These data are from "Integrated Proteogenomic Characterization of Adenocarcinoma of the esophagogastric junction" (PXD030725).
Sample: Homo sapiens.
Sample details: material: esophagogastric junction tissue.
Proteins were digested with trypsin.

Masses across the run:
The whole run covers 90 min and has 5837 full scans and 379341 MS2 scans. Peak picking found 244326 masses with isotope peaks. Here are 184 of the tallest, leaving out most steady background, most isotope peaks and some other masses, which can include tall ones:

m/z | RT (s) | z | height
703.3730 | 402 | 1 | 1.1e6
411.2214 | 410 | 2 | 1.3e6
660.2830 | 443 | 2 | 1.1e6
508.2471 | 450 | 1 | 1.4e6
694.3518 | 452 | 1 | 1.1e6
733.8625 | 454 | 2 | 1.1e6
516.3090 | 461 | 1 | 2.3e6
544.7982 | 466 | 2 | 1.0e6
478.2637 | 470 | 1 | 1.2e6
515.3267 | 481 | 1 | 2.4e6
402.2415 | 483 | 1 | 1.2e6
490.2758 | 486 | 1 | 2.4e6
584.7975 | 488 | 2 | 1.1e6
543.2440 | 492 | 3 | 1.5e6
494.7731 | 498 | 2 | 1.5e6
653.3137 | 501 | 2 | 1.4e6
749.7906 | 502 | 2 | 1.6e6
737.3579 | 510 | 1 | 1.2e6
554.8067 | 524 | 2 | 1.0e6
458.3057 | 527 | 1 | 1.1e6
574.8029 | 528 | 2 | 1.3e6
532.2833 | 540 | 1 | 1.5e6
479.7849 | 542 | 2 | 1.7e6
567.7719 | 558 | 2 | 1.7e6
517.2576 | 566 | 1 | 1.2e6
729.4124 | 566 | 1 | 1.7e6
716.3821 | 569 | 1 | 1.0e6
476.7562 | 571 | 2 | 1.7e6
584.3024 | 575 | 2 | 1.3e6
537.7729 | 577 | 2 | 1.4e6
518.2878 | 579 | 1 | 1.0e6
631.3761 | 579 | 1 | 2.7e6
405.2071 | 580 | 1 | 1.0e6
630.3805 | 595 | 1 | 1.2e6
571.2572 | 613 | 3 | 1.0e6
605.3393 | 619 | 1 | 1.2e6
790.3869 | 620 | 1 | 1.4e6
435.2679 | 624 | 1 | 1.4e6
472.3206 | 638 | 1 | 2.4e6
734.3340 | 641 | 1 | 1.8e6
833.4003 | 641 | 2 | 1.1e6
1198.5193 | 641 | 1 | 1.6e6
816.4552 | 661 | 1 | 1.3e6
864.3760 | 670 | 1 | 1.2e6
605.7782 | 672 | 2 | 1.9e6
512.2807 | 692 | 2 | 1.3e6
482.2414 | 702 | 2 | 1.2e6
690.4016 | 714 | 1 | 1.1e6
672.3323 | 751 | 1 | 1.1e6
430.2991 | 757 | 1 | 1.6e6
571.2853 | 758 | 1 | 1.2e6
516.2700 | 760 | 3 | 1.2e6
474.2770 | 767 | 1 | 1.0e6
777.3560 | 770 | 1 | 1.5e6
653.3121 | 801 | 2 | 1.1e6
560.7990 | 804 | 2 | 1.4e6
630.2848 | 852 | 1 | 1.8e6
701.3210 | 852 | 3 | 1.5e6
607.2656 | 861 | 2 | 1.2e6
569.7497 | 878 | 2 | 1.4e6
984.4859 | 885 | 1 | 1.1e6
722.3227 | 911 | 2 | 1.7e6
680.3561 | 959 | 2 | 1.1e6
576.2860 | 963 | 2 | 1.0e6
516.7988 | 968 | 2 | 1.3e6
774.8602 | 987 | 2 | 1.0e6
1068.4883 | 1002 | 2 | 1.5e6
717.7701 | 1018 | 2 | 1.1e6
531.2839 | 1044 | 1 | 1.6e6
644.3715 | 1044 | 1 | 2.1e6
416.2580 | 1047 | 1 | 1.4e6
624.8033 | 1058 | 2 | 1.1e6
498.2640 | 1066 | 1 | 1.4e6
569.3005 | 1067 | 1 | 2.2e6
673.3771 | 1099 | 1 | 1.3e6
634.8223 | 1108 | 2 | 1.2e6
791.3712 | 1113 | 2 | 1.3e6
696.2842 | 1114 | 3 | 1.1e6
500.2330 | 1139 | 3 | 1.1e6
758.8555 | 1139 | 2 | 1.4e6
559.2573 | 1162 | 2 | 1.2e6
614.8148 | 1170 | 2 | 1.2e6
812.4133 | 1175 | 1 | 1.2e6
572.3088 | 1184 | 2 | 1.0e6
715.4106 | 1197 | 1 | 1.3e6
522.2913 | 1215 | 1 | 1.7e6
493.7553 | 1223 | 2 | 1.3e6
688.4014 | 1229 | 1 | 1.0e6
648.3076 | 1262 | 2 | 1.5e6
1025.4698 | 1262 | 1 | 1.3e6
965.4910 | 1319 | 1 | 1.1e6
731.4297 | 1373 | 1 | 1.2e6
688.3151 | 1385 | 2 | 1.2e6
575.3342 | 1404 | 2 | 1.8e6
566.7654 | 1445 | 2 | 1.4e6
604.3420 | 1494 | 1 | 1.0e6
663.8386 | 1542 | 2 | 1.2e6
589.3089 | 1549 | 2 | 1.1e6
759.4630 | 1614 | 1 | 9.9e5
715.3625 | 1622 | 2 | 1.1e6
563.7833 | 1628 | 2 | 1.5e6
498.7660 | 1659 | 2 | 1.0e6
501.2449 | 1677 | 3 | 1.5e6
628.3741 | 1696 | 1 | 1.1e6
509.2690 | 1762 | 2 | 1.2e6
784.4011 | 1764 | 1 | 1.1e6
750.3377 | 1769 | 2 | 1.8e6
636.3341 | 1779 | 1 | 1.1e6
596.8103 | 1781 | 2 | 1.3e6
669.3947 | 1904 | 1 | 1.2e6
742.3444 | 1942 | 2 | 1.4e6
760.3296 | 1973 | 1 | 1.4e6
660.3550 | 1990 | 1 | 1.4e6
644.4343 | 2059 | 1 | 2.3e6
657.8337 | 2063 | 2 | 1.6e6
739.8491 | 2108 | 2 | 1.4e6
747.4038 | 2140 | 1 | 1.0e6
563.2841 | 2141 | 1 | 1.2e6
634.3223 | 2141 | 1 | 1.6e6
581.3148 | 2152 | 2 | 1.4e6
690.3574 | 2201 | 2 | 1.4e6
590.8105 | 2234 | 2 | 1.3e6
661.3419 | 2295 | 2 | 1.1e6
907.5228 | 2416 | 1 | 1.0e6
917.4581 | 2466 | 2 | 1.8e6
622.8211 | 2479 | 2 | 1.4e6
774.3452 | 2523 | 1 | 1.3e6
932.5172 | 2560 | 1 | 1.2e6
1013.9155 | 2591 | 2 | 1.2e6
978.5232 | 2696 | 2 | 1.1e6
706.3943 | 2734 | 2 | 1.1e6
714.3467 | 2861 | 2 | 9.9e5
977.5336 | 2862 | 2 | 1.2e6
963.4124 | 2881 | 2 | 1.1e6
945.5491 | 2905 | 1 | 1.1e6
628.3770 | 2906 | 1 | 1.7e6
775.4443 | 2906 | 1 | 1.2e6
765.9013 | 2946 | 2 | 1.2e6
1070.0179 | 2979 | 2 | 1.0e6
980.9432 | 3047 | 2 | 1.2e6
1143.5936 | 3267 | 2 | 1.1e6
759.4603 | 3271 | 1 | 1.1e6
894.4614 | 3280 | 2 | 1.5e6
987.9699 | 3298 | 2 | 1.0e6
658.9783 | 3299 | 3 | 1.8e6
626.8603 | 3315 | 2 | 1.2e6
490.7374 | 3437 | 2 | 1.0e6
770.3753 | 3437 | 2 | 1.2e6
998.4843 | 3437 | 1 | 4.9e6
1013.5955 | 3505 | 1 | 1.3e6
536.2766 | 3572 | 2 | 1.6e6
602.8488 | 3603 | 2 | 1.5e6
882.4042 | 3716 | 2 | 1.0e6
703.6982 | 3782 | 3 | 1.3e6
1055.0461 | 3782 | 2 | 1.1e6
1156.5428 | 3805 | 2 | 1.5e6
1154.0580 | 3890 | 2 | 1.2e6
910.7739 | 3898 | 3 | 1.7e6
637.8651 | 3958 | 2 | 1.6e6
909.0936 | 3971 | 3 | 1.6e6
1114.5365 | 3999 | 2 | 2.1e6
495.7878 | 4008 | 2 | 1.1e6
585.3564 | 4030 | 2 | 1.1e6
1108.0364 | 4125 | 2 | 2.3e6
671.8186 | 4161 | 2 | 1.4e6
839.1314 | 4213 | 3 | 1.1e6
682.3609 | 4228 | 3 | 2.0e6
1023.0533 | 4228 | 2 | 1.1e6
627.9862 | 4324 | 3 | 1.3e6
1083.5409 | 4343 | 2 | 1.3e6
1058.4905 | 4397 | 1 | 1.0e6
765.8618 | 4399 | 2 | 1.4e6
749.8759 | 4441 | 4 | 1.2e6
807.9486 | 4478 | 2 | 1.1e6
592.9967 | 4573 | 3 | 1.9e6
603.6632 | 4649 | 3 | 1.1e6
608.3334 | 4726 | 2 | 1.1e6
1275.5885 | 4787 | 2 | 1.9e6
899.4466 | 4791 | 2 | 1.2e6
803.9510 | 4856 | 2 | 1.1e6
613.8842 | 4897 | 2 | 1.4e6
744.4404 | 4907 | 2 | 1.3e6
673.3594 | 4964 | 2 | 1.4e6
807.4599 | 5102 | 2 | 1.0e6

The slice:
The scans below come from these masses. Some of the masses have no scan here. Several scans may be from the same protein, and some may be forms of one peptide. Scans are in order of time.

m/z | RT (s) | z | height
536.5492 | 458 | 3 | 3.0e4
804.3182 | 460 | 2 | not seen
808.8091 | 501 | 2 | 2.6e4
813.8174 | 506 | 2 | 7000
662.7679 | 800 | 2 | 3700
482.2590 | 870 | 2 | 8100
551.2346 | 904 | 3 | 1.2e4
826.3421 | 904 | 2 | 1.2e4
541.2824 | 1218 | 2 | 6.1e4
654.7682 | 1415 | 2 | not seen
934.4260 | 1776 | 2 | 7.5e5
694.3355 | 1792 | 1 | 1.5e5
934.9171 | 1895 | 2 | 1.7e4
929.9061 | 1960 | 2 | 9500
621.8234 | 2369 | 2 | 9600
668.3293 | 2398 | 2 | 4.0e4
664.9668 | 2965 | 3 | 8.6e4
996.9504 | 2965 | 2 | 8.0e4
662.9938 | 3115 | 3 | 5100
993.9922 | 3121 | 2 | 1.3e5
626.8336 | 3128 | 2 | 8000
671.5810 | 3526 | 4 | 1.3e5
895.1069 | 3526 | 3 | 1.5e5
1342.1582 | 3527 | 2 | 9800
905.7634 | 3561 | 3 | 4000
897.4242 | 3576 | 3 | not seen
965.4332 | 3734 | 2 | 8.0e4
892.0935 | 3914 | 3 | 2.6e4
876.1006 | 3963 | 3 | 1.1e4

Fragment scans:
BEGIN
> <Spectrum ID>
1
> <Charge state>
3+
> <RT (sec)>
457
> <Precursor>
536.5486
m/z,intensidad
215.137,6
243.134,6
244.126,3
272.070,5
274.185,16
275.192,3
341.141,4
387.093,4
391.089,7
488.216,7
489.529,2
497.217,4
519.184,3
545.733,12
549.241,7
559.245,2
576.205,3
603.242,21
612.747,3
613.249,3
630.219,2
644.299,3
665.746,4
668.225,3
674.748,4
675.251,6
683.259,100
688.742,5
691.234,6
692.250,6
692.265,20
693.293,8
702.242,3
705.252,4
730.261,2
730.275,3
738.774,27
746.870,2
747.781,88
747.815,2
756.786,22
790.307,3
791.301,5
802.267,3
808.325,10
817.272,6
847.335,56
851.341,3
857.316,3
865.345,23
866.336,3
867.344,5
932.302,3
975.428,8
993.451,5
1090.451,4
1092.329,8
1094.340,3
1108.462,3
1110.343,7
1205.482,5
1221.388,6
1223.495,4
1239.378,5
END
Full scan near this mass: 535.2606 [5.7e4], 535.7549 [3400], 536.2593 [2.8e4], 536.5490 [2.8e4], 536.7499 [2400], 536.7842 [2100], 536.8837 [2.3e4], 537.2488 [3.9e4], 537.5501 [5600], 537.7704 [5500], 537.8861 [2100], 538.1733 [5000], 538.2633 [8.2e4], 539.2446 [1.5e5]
Likeliest peptide: none found

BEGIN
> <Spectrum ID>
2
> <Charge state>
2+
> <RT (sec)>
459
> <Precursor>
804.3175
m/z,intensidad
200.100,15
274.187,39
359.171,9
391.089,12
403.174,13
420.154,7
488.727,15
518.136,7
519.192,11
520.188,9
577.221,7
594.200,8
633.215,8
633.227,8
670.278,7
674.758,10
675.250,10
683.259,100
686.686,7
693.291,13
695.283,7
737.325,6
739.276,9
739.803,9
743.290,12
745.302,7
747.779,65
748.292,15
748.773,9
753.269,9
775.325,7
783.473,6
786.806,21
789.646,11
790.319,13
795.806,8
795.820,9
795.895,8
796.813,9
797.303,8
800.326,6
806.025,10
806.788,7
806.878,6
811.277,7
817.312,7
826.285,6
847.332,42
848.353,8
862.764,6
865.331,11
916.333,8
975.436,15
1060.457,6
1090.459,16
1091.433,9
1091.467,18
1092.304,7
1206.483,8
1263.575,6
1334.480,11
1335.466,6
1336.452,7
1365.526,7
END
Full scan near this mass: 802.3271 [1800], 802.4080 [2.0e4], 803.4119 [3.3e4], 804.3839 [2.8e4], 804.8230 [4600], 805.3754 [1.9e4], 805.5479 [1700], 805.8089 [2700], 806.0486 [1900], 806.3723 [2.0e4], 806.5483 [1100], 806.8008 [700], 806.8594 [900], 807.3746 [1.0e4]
Likeliest peptide: IEC(cam)DDKGD(-h2o)GSC(cam)DVR
Probability: 85%
Assigned peaks:
683.26: y12²⁺
747.78: y13²⁺
847.33: y8
274.19: y2
1091.47: y10 iso1
1090.46: y10
975.44: y9
693.29: y6
790.32: y7
743.29: b6-H2O
391.09: internal-C(cam)DD
1334.48: b12
674.76: y12-NH3²⁺
739.28: y13-NH3²⁺
795.81: parent-NH3²⁺
633.22: b5
1365.53: y12
800.33: b7-H2O

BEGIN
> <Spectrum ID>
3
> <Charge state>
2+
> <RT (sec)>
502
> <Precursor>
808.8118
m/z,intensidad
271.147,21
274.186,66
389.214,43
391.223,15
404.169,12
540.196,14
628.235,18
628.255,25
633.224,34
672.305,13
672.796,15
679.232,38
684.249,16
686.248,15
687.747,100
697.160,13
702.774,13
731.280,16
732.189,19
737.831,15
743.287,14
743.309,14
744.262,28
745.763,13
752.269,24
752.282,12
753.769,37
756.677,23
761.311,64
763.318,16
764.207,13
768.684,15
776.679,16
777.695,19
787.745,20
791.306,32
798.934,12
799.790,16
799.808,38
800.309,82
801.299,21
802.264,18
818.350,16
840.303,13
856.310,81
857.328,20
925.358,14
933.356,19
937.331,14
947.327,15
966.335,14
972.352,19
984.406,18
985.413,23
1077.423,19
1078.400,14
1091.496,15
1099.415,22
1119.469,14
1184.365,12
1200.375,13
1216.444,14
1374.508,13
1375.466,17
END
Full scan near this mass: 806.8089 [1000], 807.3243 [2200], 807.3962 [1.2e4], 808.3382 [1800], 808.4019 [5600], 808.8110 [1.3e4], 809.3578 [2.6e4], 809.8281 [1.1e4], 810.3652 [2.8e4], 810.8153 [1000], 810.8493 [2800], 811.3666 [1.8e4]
Against scan 2, the neutral mass is about 8.99 Da heavier. The peaks in common include that scan's b5 and y2. Shifted by that mass, divided by the ion's charge: scan 2's y8 to 856.31, y9 to 984.41, y12 to 1374.51, y12²⁺ to 687.75, y13²⁺ to 752.27.
Likeliest peptide: IEC(cam)DDKGDGSC(triox)DVR
Probability: 85%
Assigned peaks:
687.75: y12²⁺
800.31: parent-NH3²⁺
856.31: y8
274.19: y2
761.31: b6
389.21: y3
679.23: y12-NH3²⁺
799.81: parent-H2O²⁺
633.22: b5
752.27: y13²⁺
1099.42: y10
801.30: b7-NH3
933.36: b8
1077.42: b10
984.41: y9
684.25: y6
818.35: b7
743.31: b6-H2O
1374.51: y12

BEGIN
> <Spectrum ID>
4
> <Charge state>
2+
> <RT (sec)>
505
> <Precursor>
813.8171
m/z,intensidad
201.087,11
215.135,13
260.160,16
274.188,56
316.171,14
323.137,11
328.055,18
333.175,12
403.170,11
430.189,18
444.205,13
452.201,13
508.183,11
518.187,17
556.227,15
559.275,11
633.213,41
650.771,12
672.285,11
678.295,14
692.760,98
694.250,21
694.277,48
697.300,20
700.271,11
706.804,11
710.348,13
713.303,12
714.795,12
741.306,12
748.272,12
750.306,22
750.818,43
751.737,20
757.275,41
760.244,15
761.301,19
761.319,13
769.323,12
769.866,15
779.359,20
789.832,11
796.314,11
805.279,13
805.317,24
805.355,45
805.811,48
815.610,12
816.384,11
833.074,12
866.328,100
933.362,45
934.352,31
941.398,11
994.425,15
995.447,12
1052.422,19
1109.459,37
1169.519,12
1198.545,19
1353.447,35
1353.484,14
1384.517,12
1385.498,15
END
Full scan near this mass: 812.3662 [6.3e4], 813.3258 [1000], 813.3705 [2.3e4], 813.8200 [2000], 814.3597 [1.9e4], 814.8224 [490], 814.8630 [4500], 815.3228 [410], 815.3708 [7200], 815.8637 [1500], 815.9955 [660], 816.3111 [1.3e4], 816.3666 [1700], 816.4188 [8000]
Likeliest peptide: no confident match

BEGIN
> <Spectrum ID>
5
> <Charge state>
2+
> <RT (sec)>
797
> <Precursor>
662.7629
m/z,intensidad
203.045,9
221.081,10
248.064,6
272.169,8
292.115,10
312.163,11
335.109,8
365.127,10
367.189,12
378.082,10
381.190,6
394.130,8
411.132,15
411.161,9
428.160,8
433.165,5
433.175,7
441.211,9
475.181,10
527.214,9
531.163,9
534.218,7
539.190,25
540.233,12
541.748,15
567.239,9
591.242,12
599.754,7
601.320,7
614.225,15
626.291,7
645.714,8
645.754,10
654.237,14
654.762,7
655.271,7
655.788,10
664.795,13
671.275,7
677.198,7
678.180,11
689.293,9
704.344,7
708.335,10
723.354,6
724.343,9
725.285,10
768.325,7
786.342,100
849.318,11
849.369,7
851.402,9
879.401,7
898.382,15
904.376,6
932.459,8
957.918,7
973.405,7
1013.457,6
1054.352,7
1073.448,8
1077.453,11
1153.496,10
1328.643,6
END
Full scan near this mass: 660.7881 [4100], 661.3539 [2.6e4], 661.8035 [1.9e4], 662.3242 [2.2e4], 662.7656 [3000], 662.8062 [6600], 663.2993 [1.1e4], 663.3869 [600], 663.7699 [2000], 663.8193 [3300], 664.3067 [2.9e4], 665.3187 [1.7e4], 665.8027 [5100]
Likeliest peptide: C(cam)SYQPTM(ox)EGVH
Probability: 98%
Assigned peaks:
786.34: y7
539.19: b4
411.13: b3
312.16: y3
1077.45: y9
475.18: internal-PTM(ox)E
689.29: y6
441.21: y4
671.28: y6-H2O
768.33: y7-H2O
433.18: internal-M(ox)EGV

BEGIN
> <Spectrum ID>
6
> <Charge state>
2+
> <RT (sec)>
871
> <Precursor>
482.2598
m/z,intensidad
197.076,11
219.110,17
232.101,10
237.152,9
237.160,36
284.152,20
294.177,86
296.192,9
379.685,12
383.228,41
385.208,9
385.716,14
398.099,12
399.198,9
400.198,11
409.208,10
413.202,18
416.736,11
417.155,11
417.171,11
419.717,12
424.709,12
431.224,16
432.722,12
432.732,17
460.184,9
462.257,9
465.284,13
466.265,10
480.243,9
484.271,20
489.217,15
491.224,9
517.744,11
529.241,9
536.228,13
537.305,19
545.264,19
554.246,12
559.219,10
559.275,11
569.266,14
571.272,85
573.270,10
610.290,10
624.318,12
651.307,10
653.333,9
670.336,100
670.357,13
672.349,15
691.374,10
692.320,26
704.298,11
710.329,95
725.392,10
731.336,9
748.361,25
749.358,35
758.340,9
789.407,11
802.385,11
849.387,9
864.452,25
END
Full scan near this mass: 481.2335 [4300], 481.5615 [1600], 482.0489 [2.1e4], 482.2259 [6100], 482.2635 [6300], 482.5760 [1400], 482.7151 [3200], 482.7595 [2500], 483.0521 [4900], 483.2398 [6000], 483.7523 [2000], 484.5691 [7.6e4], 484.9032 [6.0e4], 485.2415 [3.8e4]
Likeliest peptide: (+26)-VKETADFK
Probability: 90%
Assigned peaks:
670.34: b6
710.33: y6
294.18: y2
383.23: b3
237.16: b2-NH3
692.32: y6-H2O
484.27: b4
537.31: b5-H2O
419.72: y7²⁺
400.20: b7-H2O²⁺
409.21: y3
466.27: b4-H2O
480.24: y4

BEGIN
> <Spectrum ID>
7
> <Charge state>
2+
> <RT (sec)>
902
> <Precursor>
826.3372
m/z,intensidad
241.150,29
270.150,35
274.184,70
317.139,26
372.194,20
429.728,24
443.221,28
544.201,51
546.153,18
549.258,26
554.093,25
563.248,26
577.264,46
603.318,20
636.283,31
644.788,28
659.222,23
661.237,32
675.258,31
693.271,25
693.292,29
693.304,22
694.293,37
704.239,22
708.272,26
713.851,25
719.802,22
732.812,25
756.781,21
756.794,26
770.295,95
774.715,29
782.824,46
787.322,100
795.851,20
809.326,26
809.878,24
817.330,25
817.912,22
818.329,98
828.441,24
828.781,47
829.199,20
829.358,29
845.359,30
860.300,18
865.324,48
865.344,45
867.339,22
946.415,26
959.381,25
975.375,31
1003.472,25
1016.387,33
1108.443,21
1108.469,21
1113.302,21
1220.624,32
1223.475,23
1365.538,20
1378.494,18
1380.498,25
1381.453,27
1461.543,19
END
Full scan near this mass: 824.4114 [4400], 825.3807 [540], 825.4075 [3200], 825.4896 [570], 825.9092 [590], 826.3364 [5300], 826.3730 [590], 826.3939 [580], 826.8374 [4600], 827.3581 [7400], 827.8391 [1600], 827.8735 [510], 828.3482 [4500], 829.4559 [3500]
Compared with scan 2, the neutral mass is about 44.04 Da heavier. The peaks in common include scan 2's y2 and y6. Shifted by that mass: that scan's b12 to 1378.49.
Likeliest peptide: (+26)-IEC(cam)DDKGDGSC(cam)DVR
Probability: 90%
Assigned peaks:
787.32: b6
770.30: b6-NH3
274.18: y2
544.20: b4
865.34: y8
1016.39: b9
636.28: y5
241.15: a2
756.79: y13²⁺
817.33: parent-H2O²⁺
959.38: b8
659.22: b5
1223.48: y11
693.30: y6
1108.47: y10
1365.54: y12-H2O
372.19: y3-NH3
1378.49: b12

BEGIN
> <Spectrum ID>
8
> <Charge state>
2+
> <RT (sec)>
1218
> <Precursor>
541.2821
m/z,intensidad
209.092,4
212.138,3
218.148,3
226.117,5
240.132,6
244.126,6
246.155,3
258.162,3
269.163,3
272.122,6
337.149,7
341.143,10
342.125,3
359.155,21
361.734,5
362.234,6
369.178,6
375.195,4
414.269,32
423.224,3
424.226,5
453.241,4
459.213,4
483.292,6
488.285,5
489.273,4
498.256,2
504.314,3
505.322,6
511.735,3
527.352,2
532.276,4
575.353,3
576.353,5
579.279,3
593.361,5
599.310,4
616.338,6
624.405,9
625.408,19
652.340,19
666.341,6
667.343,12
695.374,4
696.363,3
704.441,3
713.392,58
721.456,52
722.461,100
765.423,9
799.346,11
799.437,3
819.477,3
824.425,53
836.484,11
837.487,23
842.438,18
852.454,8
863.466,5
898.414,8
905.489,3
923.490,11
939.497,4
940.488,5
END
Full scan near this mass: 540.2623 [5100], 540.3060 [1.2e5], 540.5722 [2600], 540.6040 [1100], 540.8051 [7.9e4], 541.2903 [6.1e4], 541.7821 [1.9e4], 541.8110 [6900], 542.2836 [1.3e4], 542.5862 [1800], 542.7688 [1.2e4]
Likeliest peptide: GTVE(-h2o)PQLEAR
Probability: 45%
Alternative assignments: GT(-h2o)VEPQLEAR (prob. 40%)
Localization is not certain.
Assigned peaks (best match):
713.39: y6
824.43: y7
923.49: y8
337.15: internal-E(-h2o)PQ
369.18: b4
616.34: y5
240.13: b3-H2O
488.29: y4
375.20: y3
695.37: y6-H2O
453.24: y8-H2O²⁺
532.28: parent-H2O²⁺
599.31: y5-NH3
905.49: y8-H2O
246.16: y2
696.36: y6-NH3

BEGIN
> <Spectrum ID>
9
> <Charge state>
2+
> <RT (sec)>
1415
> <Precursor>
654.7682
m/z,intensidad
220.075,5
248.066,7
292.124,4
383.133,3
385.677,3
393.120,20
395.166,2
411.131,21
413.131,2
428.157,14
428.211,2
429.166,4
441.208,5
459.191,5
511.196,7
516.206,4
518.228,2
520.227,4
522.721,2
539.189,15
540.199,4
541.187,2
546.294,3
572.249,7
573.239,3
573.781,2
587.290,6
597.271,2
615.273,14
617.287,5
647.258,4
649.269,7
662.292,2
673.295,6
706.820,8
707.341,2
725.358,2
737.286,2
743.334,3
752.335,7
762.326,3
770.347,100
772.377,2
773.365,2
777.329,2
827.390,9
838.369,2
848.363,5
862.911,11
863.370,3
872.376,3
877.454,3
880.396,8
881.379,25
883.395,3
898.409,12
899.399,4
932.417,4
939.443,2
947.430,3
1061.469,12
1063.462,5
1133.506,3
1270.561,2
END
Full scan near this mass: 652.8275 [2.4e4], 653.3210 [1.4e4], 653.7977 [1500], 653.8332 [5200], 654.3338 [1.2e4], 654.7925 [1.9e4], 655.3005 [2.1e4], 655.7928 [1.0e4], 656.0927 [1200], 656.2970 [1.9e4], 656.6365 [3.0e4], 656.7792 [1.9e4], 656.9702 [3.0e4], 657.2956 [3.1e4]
Against scan 5, this peptide measures about 15.99 Da lighter. The peaks in common include that scan's b3, b4 and y4. Moved by the same mass: that scan's y6 to 673.30, y7 to 770.35, y9 to 1061.47.
Likeliest peptide: C(cam)SYQPTMEGVH
Probability: 99%
Assigned peaks:
770.35: y7
881.38: y8-NH3
411.13: b3
393.12: b3-H2O
539.19: b4
898.41: y8
1061.47: y9
880.40: y8-H2O
572.25: y5
752.34: y7-H2O
511.20: a4
248.07: b2
673.30: y6
441.21: y4
220.08: a2
459.19: internal-PTME
516.21: internal-PTMEG
385.68: y7²⁺
383.13: a3
522.72: y9-NH3²⁺
737.29: b6

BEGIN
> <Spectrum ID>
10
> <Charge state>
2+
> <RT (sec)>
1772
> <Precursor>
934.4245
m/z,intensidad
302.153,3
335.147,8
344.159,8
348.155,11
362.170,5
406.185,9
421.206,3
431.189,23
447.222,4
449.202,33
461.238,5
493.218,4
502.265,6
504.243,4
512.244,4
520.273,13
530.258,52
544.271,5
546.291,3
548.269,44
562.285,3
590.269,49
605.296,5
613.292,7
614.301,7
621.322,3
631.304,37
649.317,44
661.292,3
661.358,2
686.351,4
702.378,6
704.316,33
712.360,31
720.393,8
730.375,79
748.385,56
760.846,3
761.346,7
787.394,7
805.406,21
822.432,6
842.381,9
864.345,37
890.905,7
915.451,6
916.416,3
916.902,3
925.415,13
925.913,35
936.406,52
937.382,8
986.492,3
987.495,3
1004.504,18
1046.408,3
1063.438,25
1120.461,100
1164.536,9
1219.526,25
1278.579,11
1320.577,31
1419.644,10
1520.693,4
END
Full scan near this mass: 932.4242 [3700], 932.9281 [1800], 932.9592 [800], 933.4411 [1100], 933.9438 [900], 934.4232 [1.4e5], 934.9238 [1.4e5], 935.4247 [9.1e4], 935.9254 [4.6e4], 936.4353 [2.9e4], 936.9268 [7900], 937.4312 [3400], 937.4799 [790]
Likeliest peptide: SPYTVTVGQAC(cam)NPSAC(cam)R
Probability: 99%
Assigned peaks:
1120.46: y10
730.38: b7-H2O
748.39: b7
530.26: b5-H2O
590.27: y5
548.27: b5
649.32: b6
631.30: b6-H2O
864.35: y7
925.91: parent-NH3²⁺
449.20: b4
704.32: y6
1320.58: y12
1219.53: y11
1063.44: y9
431.19: b4-H2O
805.41: b8
1004.50: b10
925.42: parent-H2O²⁺
520.27: a5
348.16: b3
1278.58: b12
1419.64: y13
1164.54: b11
842.38: y15²⁺
406.19: y3
344.16: internal-PYT-H2O
335.15: y2
720.39: a7
787.39: b8-H2O
890.91: y16²⁺
915.45: b9-H2O
461.24: internal-PYTV
362.17: internal-PYT
493.22: y4
1520.69: y14
421.21: a4
760.85: y14²⁺
987.50: b10-H2O iso1
986.49: b10-H2O
621.32: a6
562.29: internal-PYTVT
1046.41: y9-NH3
661.36: internal-PYTVTV

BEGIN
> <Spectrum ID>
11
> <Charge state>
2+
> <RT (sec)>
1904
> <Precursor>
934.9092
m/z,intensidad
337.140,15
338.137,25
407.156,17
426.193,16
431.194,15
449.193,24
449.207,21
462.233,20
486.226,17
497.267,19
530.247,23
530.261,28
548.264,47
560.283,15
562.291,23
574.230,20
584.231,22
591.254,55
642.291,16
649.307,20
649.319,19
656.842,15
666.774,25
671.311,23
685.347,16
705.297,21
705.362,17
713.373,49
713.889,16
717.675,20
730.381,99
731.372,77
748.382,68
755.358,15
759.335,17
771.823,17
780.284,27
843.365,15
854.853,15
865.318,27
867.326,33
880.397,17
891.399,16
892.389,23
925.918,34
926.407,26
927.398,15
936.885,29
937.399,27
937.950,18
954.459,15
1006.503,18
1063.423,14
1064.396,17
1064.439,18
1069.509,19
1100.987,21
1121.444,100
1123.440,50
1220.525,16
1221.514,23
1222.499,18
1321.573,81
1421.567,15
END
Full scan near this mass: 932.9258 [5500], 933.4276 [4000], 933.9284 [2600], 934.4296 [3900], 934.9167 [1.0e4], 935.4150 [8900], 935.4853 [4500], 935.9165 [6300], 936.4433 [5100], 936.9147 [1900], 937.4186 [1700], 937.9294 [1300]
Against scan 10, this peptide measures about 0.97 Da heavier. Shared peaks include that scan's b4, b5, b6 and b7. Moved by the same mass, divided by the ion's charge: scan 10's y6 to 705.30, y7 to 865.32, y10 to 1121.44, y12 to 1321.57, y16²⁺ to 891.40.
Likeliest peptide: SPYTVTVGQAC(cam)N(deam)PSAC(cam)R
Probability: 85%
Assigned peaks:
1121.44: y10
730.38: b7-H2O
1321.57: y12
748.38: b7
548.26: b5
925.92: parent-H2O²⁺
530.26: b5-H2O
865.32: y7
926.41: parent-NH3²⁺
449.21: b4
705.30: y6
649.32: b6
1064.44: y9
1220.53: y11
891.40: y16²⁺
431.19: b4-H2O

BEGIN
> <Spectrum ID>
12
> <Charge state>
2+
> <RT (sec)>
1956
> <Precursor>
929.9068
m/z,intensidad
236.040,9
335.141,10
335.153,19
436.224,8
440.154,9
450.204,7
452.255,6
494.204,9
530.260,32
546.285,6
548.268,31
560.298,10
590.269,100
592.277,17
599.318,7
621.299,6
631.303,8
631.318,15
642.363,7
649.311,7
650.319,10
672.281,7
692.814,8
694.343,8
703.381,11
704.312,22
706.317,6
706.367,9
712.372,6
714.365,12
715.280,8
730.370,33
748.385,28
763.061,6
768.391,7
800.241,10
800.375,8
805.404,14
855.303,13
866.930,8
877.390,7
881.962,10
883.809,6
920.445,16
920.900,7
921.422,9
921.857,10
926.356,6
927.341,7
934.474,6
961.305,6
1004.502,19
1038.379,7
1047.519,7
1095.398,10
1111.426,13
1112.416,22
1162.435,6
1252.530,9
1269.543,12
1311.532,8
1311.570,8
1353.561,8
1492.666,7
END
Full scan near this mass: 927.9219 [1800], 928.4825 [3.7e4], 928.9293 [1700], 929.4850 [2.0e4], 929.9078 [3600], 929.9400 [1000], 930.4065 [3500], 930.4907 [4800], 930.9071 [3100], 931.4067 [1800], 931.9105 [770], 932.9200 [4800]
Relative to scan 10, the neutral mass is about 9.04 Da lighter. Recurring here: scan 10's b5, b6, b7, b8, b10, y2, y5 and y6. Shifted by that mass: that scan's b12 to 1269.54, y7 to 855.30, y10 to 1111.43, y12 to 1311.53.
Likeliest peptide: SPYTVTVGQAC(triox)NPSAC(cam)R
Probability: 90%
Assigned peaks:
590.27: y5
730.37: b7-H2O
530.26: b5-H2O
548.27: b5
748.39: b7
704.31: y6
335.15: y2
1004.50: b10
805.40: b8
855.30: y7
1111.43: y10
1269.54: b12
1252.53: b12-NH3
631.30: b6-H2O
1311.53: y12
649.31: b6
920.90: parent-H2O²⁺
877.39: y16-H2O²⁺
926.36: y8

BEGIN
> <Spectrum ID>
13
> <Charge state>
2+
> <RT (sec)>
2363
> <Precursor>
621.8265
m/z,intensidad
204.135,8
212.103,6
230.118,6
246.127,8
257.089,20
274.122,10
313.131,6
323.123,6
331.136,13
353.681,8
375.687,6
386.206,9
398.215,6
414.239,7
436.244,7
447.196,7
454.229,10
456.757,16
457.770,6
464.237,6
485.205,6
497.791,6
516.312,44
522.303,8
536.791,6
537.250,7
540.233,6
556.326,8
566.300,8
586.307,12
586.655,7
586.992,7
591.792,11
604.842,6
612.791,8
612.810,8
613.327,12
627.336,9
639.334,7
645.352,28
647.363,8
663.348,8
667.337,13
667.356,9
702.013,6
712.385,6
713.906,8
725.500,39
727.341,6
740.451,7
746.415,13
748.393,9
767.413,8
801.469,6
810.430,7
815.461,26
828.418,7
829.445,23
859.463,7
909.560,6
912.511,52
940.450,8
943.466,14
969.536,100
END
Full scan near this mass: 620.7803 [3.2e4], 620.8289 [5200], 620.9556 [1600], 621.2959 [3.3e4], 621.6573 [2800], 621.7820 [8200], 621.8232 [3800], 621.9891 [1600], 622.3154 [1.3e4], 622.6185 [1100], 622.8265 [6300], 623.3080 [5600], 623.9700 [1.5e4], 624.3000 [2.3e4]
Likeliest peptide: AW(ox)GPGLEGGVVGK
Probability: 90%
Assigned peaks:
969.54: y11
912.51: y10
516.31: y6
645.35: y7
815.46: y9
456.76: y10²⁺
331.14: b3
586.31: y12²⁺
274.12: b2
454.23: internal-PGLEG
627.34: y7-H2O
246.13: a2
612.81: parent-H2O²⁺
940.45: b10
204.14: y2
313.13: b3-H2O
212.10: internal-GPG
485.21: b5
727.34: b7

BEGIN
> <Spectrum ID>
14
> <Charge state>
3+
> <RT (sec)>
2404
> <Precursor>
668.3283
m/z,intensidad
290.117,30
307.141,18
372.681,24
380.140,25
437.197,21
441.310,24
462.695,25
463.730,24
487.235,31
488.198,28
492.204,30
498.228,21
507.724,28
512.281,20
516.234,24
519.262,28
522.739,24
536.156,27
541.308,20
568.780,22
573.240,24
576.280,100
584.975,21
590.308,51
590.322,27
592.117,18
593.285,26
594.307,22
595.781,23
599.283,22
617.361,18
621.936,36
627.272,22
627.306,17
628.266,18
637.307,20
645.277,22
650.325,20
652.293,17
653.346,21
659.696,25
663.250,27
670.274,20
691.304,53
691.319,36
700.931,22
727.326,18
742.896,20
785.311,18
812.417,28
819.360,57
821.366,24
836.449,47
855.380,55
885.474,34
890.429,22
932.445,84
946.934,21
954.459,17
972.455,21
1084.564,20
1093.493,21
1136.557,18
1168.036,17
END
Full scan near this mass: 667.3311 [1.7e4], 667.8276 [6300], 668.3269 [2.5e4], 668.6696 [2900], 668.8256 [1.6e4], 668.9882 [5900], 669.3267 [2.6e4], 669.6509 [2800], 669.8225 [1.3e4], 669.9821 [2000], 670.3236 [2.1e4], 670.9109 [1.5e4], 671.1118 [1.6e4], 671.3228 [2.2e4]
Likeliest peptide: TAGAGTGEVEVVIQDPM(ox)GQK
Probability: 85%
Alternative assignments: TAGAGTGEVEVVIQDP(ox)MGQK (prob. 5%)
Localization is not certain.
Assigned peaks (best match):
576.28: y5
932.45: y8
819.36: y7
855.38: b10-H2O
691.30: y6
516.23: b7
627.27: b8-H2O
645.28: b8
498.23: b7-H2O
972.46: b11
512.28: y5-CH4SO
627.31: y6-CH4SO

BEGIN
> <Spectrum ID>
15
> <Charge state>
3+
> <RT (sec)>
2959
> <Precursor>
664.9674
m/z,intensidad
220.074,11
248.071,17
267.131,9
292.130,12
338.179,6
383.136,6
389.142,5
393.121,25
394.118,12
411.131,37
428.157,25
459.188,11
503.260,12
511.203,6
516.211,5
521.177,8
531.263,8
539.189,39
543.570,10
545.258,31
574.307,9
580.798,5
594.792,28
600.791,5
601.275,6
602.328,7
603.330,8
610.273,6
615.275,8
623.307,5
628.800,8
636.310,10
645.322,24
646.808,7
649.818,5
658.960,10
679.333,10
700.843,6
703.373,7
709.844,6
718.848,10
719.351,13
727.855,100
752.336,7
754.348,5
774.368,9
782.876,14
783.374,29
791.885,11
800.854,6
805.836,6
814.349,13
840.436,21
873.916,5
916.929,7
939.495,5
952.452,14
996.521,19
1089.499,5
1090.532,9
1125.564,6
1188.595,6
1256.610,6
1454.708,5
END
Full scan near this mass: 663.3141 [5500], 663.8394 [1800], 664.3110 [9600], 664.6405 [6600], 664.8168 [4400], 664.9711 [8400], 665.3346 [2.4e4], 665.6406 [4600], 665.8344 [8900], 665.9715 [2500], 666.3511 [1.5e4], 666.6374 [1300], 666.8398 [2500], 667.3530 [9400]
Against scan 9, the neutral mass is about 684.36 Da heavier. Recurring here: that scan's b2, b3 and b4. Shifted by that mass, divided by the ion's charge: that scan's y4 to 1125.56 (y10 here), y5 to 1256.61 (y11 here), y7 to 1454.71 (y13 here), y7²⁺ to 727.86 (y13²⁺ here).
Likeliest peptide: C(cam)SYQPTMEGVHTVHVTF
Probability: 99%
Assigned peaks:
727.86: y13²⁺
539.19: b4
411.13: b3
783.37: y14-NH3²⁺
393.12: b3-H2O
840.44: y7
996.52: y9
248.07: b2
782.88: y14-H2O²⁺
719.35: y13-H2O²⁺ iso1
814.35: b14²⁺
292.13: internal-YQ
503.26: y4
220.07: a2
791.89: y14²⁺
459.19: internal-PTME
718.85: y13-H2O²⁺
658.96: parent-H2O³⁺
679.33: y12²⁺
267.13: y2
521.18: b4-H2O
628.80: y11²⁺
615.28: internal-PTMEGV
703.37: y6
916.93: y16²⁺
602.33: y5
338.18: internal-VHT
1125.56: y10
805.84: b14-NH3²⁺
1256.61: y11
383.14: a3
939.50: y8
1454.71: y13
516.21: internal-PTMEG

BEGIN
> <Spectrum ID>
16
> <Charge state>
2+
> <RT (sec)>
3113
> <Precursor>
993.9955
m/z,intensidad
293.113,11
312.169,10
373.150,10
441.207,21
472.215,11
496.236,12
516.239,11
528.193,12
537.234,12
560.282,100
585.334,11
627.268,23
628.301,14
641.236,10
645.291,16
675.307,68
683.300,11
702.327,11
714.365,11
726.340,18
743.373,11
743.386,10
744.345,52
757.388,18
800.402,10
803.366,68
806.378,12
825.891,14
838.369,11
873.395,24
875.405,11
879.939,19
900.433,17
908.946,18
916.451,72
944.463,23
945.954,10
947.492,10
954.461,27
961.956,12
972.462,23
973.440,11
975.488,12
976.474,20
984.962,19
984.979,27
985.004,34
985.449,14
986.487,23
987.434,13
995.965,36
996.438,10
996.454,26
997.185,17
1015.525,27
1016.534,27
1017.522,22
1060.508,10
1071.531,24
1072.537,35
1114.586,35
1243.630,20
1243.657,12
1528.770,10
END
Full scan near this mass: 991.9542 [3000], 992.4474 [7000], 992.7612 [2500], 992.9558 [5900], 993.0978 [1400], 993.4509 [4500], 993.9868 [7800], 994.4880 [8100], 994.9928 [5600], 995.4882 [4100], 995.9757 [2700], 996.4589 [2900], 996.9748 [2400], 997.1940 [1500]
Relative to scan 14, this peptide measures about 15.99 Da lighter. Recurring here: scan 14's b7, b8 and b11. Moved by the same mass: that scan's y5 to 560.28, y6 to 675.31, y7 to 803.37, y8 to 916.45.
Likeliest peptide: TAGAGTGEVEVVIQDPMGQK
Probability: 99%
Assigned peaks:
560.28: y5
916.45: y8
803.37: y7
675.31: y6
744.35: b9
1114.59: y10
1015.53: y9
1016.53: y9 iso1
954.46: b11-H2O
984.98: parent-H2O²⁺
873.40: b10
1071.53: b12
627.27: b8-H2O
944.46: a11
972.46: b11
441.21: b6-H2O
1243.63: y11
726.34: b9-H2O
645.29: b8
516.24: b7
1528.77: y14

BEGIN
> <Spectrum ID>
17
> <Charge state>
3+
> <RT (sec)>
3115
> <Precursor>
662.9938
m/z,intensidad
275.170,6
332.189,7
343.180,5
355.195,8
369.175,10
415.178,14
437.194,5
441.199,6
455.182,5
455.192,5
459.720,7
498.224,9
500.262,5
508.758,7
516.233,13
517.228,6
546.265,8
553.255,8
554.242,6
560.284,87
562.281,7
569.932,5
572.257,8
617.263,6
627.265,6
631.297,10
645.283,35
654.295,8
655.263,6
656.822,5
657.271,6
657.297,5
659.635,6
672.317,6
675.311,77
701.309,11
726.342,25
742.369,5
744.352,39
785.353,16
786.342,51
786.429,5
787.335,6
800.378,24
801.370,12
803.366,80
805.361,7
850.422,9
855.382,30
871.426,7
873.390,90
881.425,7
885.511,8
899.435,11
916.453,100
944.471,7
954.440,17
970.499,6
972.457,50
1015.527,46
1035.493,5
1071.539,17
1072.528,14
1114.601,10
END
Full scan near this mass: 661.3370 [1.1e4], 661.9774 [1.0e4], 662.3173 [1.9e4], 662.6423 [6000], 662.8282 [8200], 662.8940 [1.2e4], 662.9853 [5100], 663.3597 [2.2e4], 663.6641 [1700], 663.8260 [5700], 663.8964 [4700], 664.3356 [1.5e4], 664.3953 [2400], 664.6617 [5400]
Same neutral mass as scan 16, in a different charge state and at about the same time. Recurring here: scan 16's b11, b12, y5, y6, y7, y8, y9 and y10.
Likeliest peptide: TAGAGTGEVEVVIQDPMGQK
Probability: 99%
Assigned peaks:
916.45: y8
873.39: b10
560.28: y5
803.37: y7
675.31: y6
786.34: y7-NH3
972.46: b11
1015.53: y9
744.35: b9
645.28: b8
855.38: b10-H2O
726.34: b9-H2O
1071.54: b12
954.44: b11-H2O
785.35: y7-H2O
415.18: internal-GEVE
516.23: b7
899.44: y8-NH3
1114.60: y10
498.22: b7-H2O
332.19: y3
944.47: a11
627.27: b8-H2O
275.17: y2
657.30: y6-H2O

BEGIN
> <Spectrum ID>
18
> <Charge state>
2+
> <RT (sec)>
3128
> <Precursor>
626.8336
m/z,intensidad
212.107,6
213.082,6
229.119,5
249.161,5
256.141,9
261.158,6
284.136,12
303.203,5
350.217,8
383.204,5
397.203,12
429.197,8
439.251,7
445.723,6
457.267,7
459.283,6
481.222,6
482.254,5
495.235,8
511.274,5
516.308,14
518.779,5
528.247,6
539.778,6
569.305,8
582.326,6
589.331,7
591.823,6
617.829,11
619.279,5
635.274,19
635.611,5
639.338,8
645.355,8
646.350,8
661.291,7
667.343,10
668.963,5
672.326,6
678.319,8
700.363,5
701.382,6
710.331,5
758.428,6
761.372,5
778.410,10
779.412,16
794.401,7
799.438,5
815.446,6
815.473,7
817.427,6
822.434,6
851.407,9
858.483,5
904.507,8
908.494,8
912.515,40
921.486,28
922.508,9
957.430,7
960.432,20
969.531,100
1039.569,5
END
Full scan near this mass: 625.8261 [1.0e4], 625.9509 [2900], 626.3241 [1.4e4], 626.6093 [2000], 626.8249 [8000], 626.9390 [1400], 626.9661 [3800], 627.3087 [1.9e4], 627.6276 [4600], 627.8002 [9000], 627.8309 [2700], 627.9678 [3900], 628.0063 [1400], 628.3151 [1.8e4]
Relative to scan 13, this peptide measures about 10.01 Da heavier. Recurring here: that scan's y6, y7, y9, y10 and y11. Shifted by that mass: scan 13's b2 to 284.14.
Likeliest peptide: (+26)-AWGPGLEGGVVGK
Probability: 80%
Assigned peaks:
969.53: y11
912.52: y10
516.31: y6
284.14: b2
617.83: parent-H2O²⁺
851.41: b9
256.14: a2
569.31: y12-H2O²⁺
645.36: y7
495.24: b5
815.47: y9
758.43: y8
303.20: y3

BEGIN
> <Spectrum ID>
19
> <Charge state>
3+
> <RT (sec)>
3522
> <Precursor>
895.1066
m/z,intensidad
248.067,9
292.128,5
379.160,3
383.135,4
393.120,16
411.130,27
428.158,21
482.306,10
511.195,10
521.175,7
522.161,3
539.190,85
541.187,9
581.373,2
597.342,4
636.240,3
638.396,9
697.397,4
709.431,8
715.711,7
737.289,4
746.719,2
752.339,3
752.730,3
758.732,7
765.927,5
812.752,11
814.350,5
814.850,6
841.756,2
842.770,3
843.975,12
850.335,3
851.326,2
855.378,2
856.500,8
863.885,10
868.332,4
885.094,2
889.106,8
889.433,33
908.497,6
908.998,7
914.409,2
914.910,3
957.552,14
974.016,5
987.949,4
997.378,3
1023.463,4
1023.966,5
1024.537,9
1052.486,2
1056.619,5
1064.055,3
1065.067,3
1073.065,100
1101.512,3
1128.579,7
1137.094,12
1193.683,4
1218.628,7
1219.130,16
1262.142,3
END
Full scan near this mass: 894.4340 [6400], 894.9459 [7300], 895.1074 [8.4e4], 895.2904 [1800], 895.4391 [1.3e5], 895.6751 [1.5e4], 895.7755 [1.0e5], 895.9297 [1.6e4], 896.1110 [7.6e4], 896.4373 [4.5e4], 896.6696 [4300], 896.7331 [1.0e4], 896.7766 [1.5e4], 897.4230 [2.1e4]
Against scan 15, this peptide measures about 690.42 Da heavier. Shared peaks include that scan's b2, b3, b4 and b14²⁺. Moved by the same mass, divided by the ion's charge: scan 15's y2 to 957.55 (y9 here), y4 to 1193.68 (y11 here), y11²⁺ to 974.02 (y18²⁺ here), y12²⁺ to 1024.54 (y19²⁺ here), y13²⁺ to 1073.07 (y20²⁺ here).
Likeliest peptide: C(cam)SYQPTMEGVHTVHVTFAGVPIPR
Probability: 99%
Assigned peaks:
1073.07: y20²⁺
539.19: b4
889.43: parent-NH3³⁺
411.13: b3
393.12: b3-H2O
1219.13: y22²⁺ iso1
957.55: y9
1137.09: y21²⁺
843.98: y16²⁺
812.75: y22³⁺
511.20: a4
863.89: b15²⁺
482.31: y4
248.07: b2
1024.54: y19²⁺
638.40: y6
709.43: y7
856.50: y8
889.11: parent-H2O³⁺
521.18: b4-H2O
1128.58: y21-NH3²⁺
909.00: y17²⁺ iso1
1218.63: y22²⁺
814.85: b14²⁺ iso1
908.50: y17²⁺
765.93: y14²⁺
1023.97: b18²⁺ iso1
974.02: y18²⁺
1056.62: y10
292.13: internal-YQ
814.35: b14²⁺
1193.68: y11
597.34: y11²⁺
737.29: b6
987.95: b17²⁺
868.33: b7
697.40: y13²⁺
383.14: a3
1023.46: b18²⁺
379.16: internal-SYQ
1262.14: y23²⁺
1064.06: y20-H2O²⁺
914.91: b16²⁺ iso1
997.38: b8
1101.51: b20²⁺
522.16: b4-NH3
636.24: b5
855.38: b15-NH3²⁺
581.37: y5
914.41: b16²⁺

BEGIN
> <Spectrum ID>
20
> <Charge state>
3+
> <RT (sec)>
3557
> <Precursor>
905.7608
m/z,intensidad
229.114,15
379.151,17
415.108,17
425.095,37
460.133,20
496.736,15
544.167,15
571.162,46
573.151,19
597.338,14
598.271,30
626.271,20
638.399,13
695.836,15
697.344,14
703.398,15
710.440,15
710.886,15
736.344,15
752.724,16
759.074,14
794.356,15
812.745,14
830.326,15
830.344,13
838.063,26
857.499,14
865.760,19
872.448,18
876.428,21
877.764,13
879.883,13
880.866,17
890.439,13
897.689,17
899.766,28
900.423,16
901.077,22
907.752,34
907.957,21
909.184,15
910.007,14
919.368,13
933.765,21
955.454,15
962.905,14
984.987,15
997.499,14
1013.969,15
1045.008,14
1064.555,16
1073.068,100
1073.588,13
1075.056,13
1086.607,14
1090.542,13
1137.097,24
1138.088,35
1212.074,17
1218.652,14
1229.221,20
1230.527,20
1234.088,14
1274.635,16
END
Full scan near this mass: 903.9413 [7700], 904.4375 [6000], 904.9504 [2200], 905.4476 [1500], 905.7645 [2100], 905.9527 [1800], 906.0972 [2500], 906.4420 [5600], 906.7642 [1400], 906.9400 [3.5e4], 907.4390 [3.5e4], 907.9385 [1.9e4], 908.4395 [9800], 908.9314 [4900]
Likeliest peptide: no reliable match

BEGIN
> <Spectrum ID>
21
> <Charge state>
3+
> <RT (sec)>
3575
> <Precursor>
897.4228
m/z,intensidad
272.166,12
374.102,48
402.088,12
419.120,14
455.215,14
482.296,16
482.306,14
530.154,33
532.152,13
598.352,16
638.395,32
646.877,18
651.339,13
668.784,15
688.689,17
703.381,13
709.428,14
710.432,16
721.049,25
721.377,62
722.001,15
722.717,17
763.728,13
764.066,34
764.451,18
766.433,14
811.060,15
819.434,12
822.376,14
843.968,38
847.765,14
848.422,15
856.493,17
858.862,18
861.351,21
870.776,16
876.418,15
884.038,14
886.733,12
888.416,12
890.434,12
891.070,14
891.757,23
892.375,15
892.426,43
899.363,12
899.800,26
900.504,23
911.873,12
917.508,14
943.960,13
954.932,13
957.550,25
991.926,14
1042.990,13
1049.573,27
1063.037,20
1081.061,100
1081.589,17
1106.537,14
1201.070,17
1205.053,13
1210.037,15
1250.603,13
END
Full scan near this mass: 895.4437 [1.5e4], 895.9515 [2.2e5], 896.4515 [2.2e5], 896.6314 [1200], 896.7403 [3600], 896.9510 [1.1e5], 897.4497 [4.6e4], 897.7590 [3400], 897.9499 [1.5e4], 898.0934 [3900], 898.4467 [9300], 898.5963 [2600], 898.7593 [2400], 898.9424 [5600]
Likeliest peptide: C(triox)SYQPTM(ox)EGVHTVHVTFAGVPIPR
Probability: 35%
Assigned peaks:
1081.06: y20²⁺
374.10: a3
843.97: y16²⁺
764.07: y21³⁺ iso1
530.15: b4
638.40: y6
957.55: y9
891.76: parent-NH3³⁺
646.88: y12²⁺
858.86: b15-NH3²⁺
856.49: y8
1201.07: b22-H2O²⁺
1210.04: b22²⁺
482.31: y4
709.43: y7
763.73: y21³⁺
402.09: b3
272.17: y2

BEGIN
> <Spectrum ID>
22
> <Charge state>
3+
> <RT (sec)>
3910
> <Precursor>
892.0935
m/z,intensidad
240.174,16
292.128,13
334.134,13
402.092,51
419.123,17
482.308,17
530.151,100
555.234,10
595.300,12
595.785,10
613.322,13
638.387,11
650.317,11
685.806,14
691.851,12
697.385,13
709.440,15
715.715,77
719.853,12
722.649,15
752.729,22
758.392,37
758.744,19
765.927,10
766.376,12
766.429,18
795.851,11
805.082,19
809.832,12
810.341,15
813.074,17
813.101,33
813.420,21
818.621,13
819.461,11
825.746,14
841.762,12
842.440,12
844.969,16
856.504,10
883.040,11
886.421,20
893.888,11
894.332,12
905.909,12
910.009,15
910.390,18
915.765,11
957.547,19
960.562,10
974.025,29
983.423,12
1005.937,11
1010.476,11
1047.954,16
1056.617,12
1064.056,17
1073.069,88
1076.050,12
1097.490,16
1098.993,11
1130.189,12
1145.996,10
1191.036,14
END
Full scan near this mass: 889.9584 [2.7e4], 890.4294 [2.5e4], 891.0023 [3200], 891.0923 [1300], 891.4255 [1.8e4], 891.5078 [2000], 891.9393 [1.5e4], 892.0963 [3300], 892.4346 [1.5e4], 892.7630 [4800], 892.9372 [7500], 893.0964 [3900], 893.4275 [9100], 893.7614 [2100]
Likeliest peptide: C(triox)SYQPTMEGVHTVHVTFAGVPIPR
Probability: 40%
Assigned peaks:
530.15: b4
1073.07: y20²⁺
402.09: b3
758.39: y21³⁺
974.03: y18²⁺
886.42: parent-NH3³⁺
957.55: y9
766.43: y14²⁺ iso1
1064.06: y20-H2O²⁺
482.31: y4
709.44: y7
983.42: b17²⁺
1056.62: y10
809.83: b14²⁺
841.76: y23³⁺
638.39: y6
765.93: y14²⁺
856.50: y8

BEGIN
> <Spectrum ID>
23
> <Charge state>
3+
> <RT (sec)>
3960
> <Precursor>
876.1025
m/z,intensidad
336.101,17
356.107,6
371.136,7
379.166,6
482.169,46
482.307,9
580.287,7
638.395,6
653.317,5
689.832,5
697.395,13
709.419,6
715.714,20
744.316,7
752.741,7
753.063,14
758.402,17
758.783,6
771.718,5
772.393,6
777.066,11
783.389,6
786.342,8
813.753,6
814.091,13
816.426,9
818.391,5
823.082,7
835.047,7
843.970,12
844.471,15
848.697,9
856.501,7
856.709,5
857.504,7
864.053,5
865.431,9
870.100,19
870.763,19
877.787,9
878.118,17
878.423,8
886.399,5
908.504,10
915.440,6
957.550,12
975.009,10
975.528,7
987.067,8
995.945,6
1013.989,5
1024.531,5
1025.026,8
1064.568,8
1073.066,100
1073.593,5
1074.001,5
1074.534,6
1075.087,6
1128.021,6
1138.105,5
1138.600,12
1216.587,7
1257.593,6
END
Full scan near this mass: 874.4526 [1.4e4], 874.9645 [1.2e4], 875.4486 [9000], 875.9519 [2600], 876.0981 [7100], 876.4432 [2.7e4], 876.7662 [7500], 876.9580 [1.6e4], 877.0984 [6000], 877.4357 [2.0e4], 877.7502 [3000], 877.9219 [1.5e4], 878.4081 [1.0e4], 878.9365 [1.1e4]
Relative to scan 19, the neutral mass is about 57.01 Da lighter. The peaks in common include scan 19's y6, y8, y9, y13²⁺, y16²⁺, y17²⁺, y19²⁺ and y20²⁺. Moved by the same mass: scan 19's b4 to 482.17.
Likeliest peptide: CSYQPTMEGVHTVHVTFAGVPIPR
Probability: 90%
Assigned peaks:
1073.07: y20²⁺
482.17: b4
870.10: parent-H2O³⁺
758.40: y21³⁺
336.10: b3-H2O
844.47: y16²⁺ iso1
697.40: y13²⁺
957.55: y9
843.97: y16²⁺
908.50: y17²⁺
482.31: y4
1025.03: y19²⁺ iso1
857.50: y8 iso1
856.50: y8
638.40: y6
1024.53: y19²⁺

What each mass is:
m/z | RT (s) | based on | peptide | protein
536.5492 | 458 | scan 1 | not assigned | -
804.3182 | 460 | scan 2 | IEC(cam)DDKGD(-h2o)GSC(cam)DVR | FLNA (or a close relative)
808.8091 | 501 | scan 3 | IEC(cam)DDKGDGSC(triox)DVR | FLNA (or a close relative)
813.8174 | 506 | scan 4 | not assigned | -
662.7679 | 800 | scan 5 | C(cam)SYQPTM(ox)EGVH | FLNA
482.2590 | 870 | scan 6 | (+26)-VKETADFK | FLNA
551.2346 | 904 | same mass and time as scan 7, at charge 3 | (+26)-IEC(cam)DDKGDGSC(cam)DVR | FLNA (or a close relative)
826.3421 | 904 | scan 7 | (+26)-IEC(cam)DDKGDGSC(cam)DVR | FLNA (or a close relative)
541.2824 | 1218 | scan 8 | GTVE(-h2o)PQLEAR (site uncertain) | FLNA
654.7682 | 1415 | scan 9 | C(cam)SYQPTMEGVH | FLNA
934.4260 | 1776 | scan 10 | SPYTVTVGQAC(cam)NPSAC(cam)R | FLNA
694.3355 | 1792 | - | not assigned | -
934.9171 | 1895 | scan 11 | SPYTVTVGQAC(cam)N(deam)PSAC(cam)R | FLNA
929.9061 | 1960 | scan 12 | SPYTVTVGQAC(triox)NPSAC(cam)R | FLNA
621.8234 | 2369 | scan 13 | AW(ox)GPGLEGGVVGK | FLNA
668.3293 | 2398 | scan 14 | TAGAGTGEVEVVIQDPM(ox)GQK (site uncertain) | FLNA
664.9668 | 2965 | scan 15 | C(cam)SYQPTMEGVHTVHVTF | FLNA
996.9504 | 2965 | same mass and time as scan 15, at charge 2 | C(cam)SYQPTMEGVHTVHVTF | FLNA
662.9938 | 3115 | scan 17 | TAGAGTGEVEVVIQDPMGQK | FLNA
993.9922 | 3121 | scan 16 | TAGAGTGEVEVVIQDPMGQK | FLNA
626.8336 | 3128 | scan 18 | (+26)-AWGPGLEGGVVGK (uncertain) | FLNA, if the peptide is right
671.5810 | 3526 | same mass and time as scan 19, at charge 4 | C(cam)SYQPTMEGVHTVHVTFAGVPIPR | FLNA
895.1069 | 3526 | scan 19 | C(cam)SYQPTMEGVHTVHVTFAGVPIPR | FLNA
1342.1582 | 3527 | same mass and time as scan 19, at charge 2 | C(cam)SYQPTMEGVHTVHVTFAGVPIPR | FLNA
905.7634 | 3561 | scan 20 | not assigned | -
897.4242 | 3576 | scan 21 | C(triox)SYQPTM(ox)EGVHTVHVTFAGVPIPR (only a guess) | FLNA, if the peptide is right
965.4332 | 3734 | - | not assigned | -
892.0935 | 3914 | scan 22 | C(triox)SYQPTMEGVHTVHVTFAGVPIPR (only a guess) | FLNA, if the peptide is right
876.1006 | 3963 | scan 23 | CSYQPTMEGVHTVHVTFAGVPIPR | FLNA

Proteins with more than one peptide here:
- Scans 2, 3, 5, 6, 7, 8, 9, 10, 11, 12, 13, 14, 15, 16, 17, 19 and 23: 9 peptides of Filamin-A (FLNA, P21333). These scans cover residues 408-437, 444-484, 497-504, 581-593 and 621-634 of its 2647 residues. 1 of the peptides could also come from a close relative. Scans 18, 21 and 22 may belong here too.